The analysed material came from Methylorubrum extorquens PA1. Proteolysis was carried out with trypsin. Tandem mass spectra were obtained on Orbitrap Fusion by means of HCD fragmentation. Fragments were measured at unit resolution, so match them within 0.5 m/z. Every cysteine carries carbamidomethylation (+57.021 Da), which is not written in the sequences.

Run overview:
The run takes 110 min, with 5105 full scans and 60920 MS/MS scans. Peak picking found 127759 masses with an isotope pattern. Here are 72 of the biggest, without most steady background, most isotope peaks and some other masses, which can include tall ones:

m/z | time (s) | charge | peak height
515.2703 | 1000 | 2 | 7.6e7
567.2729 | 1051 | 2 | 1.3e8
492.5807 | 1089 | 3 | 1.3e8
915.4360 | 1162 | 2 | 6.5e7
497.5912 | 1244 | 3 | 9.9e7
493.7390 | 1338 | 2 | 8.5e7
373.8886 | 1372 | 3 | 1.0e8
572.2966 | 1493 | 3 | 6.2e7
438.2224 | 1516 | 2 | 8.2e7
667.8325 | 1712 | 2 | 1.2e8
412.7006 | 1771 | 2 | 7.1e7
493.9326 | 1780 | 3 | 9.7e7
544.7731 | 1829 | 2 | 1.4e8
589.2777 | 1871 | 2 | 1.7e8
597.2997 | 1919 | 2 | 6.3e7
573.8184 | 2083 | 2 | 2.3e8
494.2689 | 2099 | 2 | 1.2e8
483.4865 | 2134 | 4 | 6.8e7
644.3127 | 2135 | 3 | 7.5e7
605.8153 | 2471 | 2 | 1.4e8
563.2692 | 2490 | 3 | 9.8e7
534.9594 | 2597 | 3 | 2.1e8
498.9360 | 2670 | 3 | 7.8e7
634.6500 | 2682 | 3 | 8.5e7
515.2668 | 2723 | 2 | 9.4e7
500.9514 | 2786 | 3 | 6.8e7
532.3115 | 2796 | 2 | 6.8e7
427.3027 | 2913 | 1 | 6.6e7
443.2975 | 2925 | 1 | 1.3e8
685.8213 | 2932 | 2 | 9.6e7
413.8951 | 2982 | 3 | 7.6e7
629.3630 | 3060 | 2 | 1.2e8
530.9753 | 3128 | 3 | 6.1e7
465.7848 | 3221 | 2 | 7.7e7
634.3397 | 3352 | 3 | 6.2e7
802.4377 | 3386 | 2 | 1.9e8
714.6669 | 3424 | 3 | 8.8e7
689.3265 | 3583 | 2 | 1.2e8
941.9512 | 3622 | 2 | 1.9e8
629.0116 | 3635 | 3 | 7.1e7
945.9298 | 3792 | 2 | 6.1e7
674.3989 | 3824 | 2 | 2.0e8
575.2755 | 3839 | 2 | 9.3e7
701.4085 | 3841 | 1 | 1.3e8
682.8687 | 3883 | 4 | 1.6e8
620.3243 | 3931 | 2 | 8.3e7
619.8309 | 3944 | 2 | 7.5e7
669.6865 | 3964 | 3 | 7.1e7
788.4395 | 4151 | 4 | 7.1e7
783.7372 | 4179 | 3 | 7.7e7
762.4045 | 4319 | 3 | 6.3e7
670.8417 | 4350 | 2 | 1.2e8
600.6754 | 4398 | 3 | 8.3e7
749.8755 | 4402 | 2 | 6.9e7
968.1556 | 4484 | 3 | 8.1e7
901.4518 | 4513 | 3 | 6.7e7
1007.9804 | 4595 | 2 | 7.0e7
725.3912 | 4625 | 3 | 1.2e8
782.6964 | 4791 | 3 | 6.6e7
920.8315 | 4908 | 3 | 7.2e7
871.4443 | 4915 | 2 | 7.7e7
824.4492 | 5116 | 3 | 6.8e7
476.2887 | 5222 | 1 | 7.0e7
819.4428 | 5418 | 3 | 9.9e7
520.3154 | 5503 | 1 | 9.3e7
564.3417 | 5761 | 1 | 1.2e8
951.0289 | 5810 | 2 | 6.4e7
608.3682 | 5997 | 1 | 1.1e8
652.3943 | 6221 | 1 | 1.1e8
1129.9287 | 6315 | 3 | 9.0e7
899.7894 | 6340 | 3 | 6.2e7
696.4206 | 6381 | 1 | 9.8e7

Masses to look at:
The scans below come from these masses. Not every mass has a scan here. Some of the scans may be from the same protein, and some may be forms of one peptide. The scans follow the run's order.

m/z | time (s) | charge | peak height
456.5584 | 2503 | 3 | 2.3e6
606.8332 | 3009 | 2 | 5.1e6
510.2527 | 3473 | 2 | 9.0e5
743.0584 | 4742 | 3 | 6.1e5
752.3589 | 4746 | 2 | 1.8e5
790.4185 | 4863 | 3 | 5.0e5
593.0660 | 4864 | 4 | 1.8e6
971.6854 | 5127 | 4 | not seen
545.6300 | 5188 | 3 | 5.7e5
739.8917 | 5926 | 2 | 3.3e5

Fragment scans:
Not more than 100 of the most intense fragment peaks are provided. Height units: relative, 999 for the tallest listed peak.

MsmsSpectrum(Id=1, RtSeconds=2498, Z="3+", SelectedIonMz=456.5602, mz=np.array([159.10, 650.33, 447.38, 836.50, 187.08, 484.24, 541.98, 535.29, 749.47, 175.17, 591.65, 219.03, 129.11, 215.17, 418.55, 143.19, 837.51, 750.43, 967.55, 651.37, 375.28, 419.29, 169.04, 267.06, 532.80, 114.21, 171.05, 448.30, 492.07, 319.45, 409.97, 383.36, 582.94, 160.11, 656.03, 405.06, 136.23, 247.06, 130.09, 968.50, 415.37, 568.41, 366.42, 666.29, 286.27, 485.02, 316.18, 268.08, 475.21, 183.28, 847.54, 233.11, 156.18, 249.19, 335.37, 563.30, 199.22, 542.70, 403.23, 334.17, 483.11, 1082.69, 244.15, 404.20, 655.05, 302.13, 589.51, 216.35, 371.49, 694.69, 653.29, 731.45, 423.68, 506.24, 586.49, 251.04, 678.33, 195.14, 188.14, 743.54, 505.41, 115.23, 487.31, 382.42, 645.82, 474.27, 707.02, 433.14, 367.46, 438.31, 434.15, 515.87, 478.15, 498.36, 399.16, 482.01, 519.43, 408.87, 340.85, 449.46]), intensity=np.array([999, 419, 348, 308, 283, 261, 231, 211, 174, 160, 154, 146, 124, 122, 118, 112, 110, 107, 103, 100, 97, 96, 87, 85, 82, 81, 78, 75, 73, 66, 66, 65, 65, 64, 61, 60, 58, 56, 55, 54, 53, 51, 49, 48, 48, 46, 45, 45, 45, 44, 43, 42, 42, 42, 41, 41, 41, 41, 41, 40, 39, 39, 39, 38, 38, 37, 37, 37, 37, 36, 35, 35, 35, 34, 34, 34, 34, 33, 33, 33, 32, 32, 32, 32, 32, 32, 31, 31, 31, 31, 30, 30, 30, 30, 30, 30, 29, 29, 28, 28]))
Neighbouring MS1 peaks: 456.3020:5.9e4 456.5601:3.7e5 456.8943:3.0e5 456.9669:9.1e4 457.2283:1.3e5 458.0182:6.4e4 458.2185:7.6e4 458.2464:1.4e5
Potential peptides: {"SVVDMSVDTMKR": "99%"}
Protein: 4-hydroxy-tetrahydrodipicolinate synthase (dapA, A0AAX3WB87, Methylorubrum extorquens)
Explained peaks: 159.10 (a2) | 650.33 (y5) | 836.50 (y7) | 187.08 (b2) | 484.24 (y8²⁺) | 541.98 (y9²⁺) | 535.29 (y4) | 749.47 (y6) | 175.17 (y1) | 591.65 (y10²⁺) | 418.55 (y7²⁺) | 837.51 (y7 isotope) | 750.43 (y6 isotope) | 967.55 (y8) | 651.37 (y5 isotope) | 375.28 (y6²⁺) | 532.80 (y9-H2O²⁺) | 968.50 (y8 isotope)

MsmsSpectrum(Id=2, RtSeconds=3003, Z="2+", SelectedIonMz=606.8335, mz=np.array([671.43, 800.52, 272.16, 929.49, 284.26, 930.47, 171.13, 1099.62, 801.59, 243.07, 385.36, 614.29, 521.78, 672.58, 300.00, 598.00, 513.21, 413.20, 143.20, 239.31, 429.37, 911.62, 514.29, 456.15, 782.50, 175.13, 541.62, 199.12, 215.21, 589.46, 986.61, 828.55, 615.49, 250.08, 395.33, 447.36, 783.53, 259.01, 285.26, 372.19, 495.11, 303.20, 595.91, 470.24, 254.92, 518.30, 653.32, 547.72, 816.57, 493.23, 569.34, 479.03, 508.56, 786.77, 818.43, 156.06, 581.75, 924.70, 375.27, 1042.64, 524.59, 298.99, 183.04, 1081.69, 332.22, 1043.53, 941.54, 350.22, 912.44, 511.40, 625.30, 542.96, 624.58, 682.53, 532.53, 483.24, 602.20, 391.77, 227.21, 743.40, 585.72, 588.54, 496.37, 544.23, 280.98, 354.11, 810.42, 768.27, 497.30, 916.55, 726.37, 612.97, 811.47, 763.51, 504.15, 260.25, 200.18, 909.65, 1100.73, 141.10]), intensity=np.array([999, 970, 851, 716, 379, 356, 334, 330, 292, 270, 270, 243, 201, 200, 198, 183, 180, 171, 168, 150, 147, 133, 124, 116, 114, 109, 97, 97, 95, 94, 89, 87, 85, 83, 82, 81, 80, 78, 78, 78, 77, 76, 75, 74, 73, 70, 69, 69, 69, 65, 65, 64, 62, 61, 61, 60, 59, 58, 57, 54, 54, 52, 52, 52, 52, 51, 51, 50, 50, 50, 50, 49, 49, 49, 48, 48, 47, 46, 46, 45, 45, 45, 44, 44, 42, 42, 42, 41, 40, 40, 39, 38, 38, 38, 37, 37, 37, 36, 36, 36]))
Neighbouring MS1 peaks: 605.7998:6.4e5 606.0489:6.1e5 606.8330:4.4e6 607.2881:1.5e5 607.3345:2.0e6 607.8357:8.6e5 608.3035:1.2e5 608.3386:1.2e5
Potential peptides: {"LGLEEGTQLPR": "99%"}
Protein: Phosphoribosylaminoimidazole-succinocarboxamide synthase (purC, B7L1X6, Methylorubrum extorquens)
Explained peaks: 671.43 (y6) | 800.52 (y7) | 272.16 (y2) | 929.49 (y8) | 284.26 (b3) | 930.47 (y8 isotope) | 171.13 (b2) | 1099.62 (y10) | 801.59 (y7 isotope) | 385.36 (y3) | 614.29 (y5) | 521.78 (y9²⁺) | 672.58 (y6 isotope) | 598.00 (precursor-H2O²⁺) | 513.21 (y4) | 413.20 (b4) | 143.20 (a2) | 782.50 (y7-H2O) | 175.13 (y1) | 828.55 (b8) | 615.49 (y5 isotope) | 395.33 (b4-H2O) | 653.32 (y6-H2O) | 1042.64 (y9) | 941.54 (b9) | 496.37 (y4-NH3) | 810.42 (b8-H2O) | 1100.73 (y10 isotope)

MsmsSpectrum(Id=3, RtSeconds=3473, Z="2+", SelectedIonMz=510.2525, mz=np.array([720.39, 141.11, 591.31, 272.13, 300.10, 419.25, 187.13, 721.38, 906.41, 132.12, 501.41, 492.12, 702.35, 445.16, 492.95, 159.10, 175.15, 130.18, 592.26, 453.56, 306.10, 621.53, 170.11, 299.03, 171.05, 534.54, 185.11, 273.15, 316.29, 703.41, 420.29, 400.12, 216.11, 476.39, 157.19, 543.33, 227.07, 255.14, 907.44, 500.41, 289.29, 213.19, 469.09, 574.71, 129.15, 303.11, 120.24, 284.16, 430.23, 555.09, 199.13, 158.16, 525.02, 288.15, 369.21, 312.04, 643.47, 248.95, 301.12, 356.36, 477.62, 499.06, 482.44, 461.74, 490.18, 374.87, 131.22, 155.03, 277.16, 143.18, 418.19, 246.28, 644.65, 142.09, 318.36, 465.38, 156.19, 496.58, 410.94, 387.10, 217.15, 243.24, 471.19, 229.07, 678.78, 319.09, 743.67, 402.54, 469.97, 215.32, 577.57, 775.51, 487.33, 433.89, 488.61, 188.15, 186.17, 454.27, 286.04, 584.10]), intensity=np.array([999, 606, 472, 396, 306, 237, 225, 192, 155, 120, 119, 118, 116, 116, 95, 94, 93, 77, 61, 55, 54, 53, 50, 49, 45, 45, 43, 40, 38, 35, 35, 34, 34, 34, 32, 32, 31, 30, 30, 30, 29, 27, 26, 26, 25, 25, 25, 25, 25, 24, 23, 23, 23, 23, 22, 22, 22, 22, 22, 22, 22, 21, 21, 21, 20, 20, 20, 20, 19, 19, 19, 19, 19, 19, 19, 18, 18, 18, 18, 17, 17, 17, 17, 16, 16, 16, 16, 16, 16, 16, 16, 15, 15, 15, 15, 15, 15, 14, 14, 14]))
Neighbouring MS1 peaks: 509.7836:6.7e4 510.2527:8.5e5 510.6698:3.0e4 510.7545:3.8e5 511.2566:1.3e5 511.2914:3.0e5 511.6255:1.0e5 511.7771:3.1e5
Potential peptides: {"LWEGDLMR": "99%"}
Protein: Phosphoribosylaminoimidazole-succinocarboxamide synthase (purC, B7L1X6, Methylorubrum extorquens)
Explained peaks: 720.39 (y6) | 591.31 (y5) | 272.13 (a2) | 300.10 (b2) | 419.25 (y3) | 721.38 (y6 isotope) | 906.41 (y7) | 501.41 (precursor-H2O²⁺) | 702.35 (y6-H2O) | 445.16 (y7-H2O²⁺ or y7-NH3²⁺) | 159.10 (imm(W)) | 175.15 (y1) | 592.26 (y5 isotope) | 306.10 (y2) | 420.29 (y3 isotope) | 157.19 (y1-H2O) | 907.44 (y7 isotope) | 288.15 (y2-H2O)

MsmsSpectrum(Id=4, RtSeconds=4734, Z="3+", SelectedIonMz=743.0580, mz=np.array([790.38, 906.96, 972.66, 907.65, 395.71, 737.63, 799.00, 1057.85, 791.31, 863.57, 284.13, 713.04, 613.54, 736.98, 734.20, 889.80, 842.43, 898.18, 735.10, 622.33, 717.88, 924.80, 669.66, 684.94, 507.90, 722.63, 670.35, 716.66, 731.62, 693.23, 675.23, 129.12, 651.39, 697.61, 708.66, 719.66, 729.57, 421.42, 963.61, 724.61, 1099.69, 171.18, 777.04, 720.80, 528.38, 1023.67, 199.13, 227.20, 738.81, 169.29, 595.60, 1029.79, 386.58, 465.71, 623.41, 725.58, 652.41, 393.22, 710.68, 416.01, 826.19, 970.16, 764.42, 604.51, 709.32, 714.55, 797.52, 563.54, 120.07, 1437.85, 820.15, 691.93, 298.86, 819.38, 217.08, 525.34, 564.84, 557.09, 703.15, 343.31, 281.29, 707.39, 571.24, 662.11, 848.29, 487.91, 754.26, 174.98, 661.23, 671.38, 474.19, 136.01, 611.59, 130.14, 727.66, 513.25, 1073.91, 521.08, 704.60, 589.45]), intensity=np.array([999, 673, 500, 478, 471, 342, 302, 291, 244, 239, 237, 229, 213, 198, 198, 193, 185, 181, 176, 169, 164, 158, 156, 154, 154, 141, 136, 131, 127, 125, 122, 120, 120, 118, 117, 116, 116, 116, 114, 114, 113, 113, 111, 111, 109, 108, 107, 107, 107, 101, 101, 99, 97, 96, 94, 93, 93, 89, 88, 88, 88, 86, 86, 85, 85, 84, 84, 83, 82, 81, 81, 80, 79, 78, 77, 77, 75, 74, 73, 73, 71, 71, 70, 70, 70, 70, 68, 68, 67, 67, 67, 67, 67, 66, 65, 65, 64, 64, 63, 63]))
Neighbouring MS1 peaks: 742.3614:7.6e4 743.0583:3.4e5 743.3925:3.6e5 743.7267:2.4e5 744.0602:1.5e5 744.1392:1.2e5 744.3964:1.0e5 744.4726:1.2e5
Potential peptides: {"LGLMSEEVRLPLVPATEGCR": "99%"}
Protein: 4-hydroxy-tetrahydrodipicolinate synthase (dapA, A0AAX3WB87, Methylorubrum extorquens)
Explained peaks: 790.38 (y7) | 906.96 (y16²⁺) | 972.66 (y17²⁺) | 395.71 (y7²⁺) | 799.00 (y14²⁺) | 1057.85 (y19²⁺) | 791.31 (y7 isotope) | 863.57 (y15²⁺) | 284.13 (b3) | 613.54 (b11²⁺) | 622.33 (y5) | 684.94 (y12²⁺) | 670.35 (b12²⁺) | 693.23 (y6) | 675.23 (y6-H2O) | 719.66 (b13²⁺) | 1099.69 (y10) | 171.18 (b2) | 710.68 (b13-H2O²⁺) | 1437.85 (b13) | 564.84 (b10²⁺) | 174.98 (y1) | 521.08 (y4)

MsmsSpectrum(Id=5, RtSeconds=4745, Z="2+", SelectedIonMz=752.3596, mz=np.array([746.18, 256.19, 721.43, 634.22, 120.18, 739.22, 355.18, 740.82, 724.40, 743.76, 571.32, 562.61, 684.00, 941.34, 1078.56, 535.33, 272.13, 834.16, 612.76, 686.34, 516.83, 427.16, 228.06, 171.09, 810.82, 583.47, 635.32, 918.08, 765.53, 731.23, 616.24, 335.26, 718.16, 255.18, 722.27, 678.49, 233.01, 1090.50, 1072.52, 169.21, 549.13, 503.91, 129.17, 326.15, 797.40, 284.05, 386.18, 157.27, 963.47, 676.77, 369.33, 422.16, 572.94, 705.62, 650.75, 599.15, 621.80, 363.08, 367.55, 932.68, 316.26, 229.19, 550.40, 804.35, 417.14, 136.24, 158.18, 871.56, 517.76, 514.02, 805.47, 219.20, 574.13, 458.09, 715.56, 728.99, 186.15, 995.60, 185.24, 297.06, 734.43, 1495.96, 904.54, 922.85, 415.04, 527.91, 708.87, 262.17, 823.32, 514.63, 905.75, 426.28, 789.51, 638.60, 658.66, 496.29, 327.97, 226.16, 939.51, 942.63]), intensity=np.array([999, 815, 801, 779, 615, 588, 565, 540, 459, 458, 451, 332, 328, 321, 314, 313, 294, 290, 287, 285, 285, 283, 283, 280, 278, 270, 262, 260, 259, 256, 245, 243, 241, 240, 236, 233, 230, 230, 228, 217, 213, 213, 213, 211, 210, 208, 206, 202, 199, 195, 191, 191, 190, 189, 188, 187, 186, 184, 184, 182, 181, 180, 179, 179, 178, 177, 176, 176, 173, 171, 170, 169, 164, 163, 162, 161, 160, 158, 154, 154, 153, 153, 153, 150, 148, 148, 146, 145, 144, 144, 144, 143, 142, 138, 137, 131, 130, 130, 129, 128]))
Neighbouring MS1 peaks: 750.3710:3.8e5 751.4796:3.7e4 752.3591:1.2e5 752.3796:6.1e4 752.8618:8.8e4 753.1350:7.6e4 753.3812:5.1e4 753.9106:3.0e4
Potential peptides: {"[Carbamyl]-IVVADEISPDSCR": "90%"}
Protein: Phosphoribosylaminoimidazole-succinocarboxamide synthase (purC, B7L1X6, Methylorubrum extorquens)
Explained peaks: 256.19 (b2) | 721.43 (y6) | 634.22 (y5) | 355.18 (b3) | 743.76 (precursor-H2O²⁺) | 1078.56 (y9) | 228.06 (a2) | 635.32 (y5 isotope) | 335.26 (y2) | 722.27 (y6 isotope) | 129.17 (a1) | 963.47 (y8) | 422.16 (y3) | 426.28 (b4)

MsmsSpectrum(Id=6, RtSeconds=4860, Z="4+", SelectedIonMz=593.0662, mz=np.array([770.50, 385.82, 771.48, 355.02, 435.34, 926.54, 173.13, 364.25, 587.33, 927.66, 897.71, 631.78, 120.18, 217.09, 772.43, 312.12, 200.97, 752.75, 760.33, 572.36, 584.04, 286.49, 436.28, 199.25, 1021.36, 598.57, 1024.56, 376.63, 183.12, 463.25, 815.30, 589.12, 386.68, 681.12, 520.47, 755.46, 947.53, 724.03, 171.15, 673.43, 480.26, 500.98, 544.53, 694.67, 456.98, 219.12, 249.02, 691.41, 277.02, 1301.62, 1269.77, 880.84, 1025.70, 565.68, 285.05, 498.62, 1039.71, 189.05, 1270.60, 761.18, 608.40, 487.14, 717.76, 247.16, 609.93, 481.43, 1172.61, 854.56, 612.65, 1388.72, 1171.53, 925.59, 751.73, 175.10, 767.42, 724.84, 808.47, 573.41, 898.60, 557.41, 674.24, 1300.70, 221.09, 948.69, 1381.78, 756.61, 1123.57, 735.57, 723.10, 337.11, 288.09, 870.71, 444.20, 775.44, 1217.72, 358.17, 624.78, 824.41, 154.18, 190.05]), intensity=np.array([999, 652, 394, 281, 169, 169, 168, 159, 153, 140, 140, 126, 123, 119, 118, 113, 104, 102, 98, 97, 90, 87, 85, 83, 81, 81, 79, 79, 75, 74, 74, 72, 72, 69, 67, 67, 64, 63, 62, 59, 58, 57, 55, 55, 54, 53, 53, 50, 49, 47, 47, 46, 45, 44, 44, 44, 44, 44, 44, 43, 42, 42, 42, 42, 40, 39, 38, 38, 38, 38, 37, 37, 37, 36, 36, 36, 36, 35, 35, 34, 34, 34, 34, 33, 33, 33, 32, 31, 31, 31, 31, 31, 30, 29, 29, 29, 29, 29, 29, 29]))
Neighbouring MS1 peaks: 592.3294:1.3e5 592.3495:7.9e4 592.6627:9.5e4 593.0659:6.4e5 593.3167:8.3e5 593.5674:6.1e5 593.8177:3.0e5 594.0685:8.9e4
Potential peptides: {"ISEFVFQHLNDIGVPTHFIR": "99%"}
Protein: Phosphoribosylaminoimidazole-succinocarboxamide synthase (purC, B7L1X6, Methylorubrum extorquens)
Explained peaks: 770.50 (y6) | 385.82 (y10³⁺ or y6²⁺) | 771.48 (y6 isotope) | 435.34 (y3) | 926.54 (y8) | 173.13 (a2) | 897.71 (y15²⁺) | 631.78 (y16³⁺) | 120.18 (imm(F)) | 312.12 (b3-H2O) | 752.75 (y19³⁺) | 760.33 (y13²⁺) | 572.36 (y4) | 183.12 (b2-H2O) | 673.43 (y5) | 691.41 (y12²⁺) | 1039.71 (y9) | 608.40 (b10²⁺) | 175.10 (y1) | 573.41 (y4 isotope) | 674.24 (y5 isotope) | 1381.78 (y12)

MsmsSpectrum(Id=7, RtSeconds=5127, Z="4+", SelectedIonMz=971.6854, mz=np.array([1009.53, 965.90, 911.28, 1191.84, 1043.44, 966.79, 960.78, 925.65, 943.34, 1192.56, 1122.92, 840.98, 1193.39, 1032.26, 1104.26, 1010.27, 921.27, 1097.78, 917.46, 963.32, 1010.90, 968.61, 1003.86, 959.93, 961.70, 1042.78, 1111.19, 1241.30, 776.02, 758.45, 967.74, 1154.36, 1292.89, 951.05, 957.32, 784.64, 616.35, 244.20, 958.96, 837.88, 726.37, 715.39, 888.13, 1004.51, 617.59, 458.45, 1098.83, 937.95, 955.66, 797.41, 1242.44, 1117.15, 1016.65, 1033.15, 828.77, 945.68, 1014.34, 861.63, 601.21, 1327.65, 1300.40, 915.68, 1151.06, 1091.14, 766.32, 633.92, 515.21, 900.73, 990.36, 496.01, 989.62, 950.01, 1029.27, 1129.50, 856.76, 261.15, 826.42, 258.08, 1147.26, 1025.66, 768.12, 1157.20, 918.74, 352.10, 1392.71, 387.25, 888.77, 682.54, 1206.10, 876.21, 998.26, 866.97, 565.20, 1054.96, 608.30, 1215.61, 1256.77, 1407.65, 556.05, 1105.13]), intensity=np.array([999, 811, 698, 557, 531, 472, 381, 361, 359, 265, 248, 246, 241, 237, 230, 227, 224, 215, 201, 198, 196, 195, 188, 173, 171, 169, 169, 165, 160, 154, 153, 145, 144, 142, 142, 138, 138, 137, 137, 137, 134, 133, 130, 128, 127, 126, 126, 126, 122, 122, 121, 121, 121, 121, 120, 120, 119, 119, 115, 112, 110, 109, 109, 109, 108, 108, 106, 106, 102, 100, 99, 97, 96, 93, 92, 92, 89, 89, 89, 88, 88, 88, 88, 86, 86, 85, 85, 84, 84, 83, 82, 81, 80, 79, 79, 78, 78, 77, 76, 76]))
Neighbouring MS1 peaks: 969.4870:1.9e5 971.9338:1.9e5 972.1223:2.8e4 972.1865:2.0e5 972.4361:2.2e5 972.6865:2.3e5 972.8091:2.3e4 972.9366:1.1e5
Potential peptides: {"VSGPCQETPDGSSTVGMMTCFDREHTVWDTLLNR": "99%"}
Protein: Lysozyme inhibitor LprI-like N-terminal domain-containing protein (BK022_16395, A0A1S1P3F2, Methylorubrum extorquens)
Explained peaks: 1009.53 (y26³⁺) | 911.28 (b18²⁺) | 1191.84 (y19²⁺) | 1097.78 (y17²⁺) | 917.46 (y7) | 1241.30 (y20²⁺) | 758.45 (b7) | 616.35 (y5) | 244.20 (b3) | 1016.65 (y8) | 515.21 (y4) | 608.30 (b12²⁺) | 1215.61 (b12)

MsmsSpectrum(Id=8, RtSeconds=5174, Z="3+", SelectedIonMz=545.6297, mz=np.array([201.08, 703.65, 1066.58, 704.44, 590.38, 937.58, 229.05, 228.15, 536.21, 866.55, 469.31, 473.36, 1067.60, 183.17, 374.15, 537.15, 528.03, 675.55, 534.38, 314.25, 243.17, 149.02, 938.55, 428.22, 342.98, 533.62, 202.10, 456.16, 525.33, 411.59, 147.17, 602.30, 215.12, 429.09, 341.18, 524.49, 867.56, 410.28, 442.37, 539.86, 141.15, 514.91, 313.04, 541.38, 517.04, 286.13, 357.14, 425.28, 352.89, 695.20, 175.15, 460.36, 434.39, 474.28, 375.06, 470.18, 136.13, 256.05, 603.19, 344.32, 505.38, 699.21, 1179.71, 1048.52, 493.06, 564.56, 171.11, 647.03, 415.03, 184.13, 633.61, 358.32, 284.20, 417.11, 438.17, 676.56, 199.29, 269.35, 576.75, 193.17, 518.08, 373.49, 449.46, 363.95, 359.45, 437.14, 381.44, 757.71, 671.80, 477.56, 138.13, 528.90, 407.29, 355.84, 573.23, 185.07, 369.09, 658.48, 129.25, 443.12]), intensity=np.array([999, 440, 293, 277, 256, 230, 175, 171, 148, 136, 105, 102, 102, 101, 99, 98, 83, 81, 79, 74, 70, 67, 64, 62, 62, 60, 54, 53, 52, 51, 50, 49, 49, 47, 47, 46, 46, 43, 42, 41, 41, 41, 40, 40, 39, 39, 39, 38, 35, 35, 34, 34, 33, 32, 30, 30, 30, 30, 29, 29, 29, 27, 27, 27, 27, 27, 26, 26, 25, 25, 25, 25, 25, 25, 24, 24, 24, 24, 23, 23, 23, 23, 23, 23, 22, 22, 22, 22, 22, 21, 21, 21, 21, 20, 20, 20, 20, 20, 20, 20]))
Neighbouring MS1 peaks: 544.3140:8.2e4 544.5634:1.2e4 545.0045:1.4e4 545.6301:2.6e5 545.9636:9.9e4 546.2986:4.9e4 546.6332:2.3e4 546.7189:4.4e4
Potential peptides: {"DLGGLIEAYTEVAKR": "99%"}
Protein: Phosphoribosylaminoimidazole-succinocarboxamide synthase (purC, B7L1X6, Methylorubrum extorquens)
Explained peaks: 201.08 (a2) | 703.65 (y6 or y13²⁺) | 1066.58 (y9) | 590.38 (y10²⁺) | 937.58 (y8) | 229.05 (b2) | 866.55 (y7) | 469.31 (y8²⁺) | 473.36 (y4) | 1067.60 (y9 isotope) | 374.15 (y3) | 675.55 (y12²⁺) | 938.55 (y8 isotope) | 602.30 (y5) | 867.56 (y7 isotope) | 175.15 (y1) | 474.28 (y4 isotope) | 375.06 (y3 isotope) | 136.13 (imm(Y)) | 1179.71 (y10)

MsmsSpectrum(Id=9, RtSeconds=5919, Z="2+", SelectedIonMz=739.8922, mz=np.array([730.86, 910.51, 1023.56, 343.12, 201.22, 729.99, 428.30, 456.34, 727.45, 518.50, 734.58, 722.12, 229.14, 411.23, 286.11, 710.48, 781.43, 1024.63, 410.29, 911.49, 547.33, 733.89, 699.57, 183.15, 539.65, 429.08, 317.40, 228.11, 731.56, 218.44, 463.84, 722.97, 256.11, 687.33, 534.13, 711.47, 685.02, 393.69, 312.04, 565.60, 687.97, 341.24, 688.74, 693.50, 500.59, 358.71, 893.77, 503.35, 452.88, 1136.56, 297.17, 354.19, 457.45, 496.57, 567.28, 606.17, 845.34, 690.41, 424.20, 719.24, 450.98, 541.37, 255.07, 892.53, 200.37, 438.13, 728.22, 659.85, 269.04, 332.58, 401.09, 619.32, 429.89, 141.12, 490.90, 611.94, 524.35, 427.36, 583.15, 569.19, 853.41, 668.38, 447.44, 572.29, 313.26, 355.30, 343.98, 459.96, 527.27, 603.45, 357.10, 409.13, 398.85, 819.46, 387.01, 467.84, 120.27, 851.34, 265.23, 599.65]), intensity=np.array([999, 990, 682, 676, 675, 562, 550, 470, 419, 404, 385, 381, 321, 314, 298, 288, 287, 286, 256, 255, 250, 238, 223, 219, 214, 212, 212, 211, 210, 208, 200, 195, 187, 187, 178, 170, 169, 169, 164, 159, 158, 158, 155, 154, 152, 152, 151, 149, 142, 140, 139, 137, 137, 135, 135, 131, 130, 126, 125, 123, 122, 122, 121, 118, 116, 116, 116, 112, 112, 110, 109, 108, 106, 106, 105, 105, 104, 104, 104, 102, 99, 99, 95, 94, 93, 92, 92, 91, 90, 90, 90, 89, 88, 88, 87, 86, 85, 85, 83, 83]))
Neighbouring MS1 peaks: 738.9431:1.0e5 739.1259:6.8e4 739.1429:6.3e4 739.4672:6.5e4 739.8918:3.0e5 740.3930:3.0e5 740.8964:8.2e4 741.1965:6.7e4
Relative to scan 8, this peptide measures about 156.10 Da lighter. Shared peaks include scan 8's b2. Moved by the same mass: scan 8's y7 to 710.48 (y6 here), y8 to 781.43 (y7 here), y9 to 910.51 (y8 here), y10 to 1023.56 (y9 here).
Potential peptides: {"DLGGLIEAYTEVAK": "99%"}
Protein: Phosphoribosylaminoimidazole-succinocarboxamide synthase (purC, B7L1X6, Methylorubrum extorquens)
Explained peaks: 730.86 (precursor-H2O²⁺) | 910.51 (y8) | 1023.56 (y9) | 343.12 (b4) | 201.22 (a2) | 428.30 (a5 or y4-H2O) | 456.34 (b5) | 229.14 (b2) | 286.11 (b3) | 710.48 (y6) | 781.43 (y7) | 1024.63 (y9 isotope) | 911.49 (y8 isotope) | 547.33 (y5) | 711.47 (y6 isotope) | 1136.56 (y10) | 457.45 (b5 isotope) | 541.37 (a6)

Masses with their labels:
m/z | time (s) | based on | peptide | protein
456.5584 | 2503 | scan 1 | SVVDMSVDTMKR | dapA
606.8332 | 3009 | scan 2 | LGLEEGTQLPR | purC
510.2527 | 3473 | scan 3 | LWEGDLMR | purC
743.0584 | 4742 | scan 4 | LGLMSEEVRLPLVPATEGCR | dapA
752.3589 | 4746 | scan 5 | [Carbamyl]-IVVADEISPDSCR | purC
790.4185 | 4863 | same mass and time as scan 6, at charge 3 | ISEFVFQHLNDIGVPTHFIR | purC
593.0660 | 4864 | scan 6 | ISEFVFQHLNDIGVPTHFIR | purC
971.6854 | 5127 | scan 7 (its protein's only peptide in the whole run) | VSGPCQETPDGSSTVGMMTCFDREHTVWDTLLNR | Lysozyme inhibitor LprI-like N-terminal domain-containing protein (A0A1S1P3F2) (rests on one peptide)
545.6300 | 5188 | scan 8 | DLGGLIEAYTEVAKR | purC
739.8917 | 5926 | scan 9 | DLGGLIEAYTEVAK | purC

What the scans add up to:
- Scans 1 and 4: 2 peptides of 4-hydroxy-tetrahydrodipicolinate synthase (dapA, A0AAX3WB87, Methylorubrum extorquens). These scans cover residues 144-155 and 264-283 of its 296 residues.
- Scans 2, 3, 5, 6, 8 and 9: 6 peptides of Phosphoribosylaminoimidazole-succinocarboxamide synthase (purC, B7L1X6, Methylorubrum extorquens). These scans cover residues 63-82, 115-125, 193-213 and 231-245 of its 264 residues.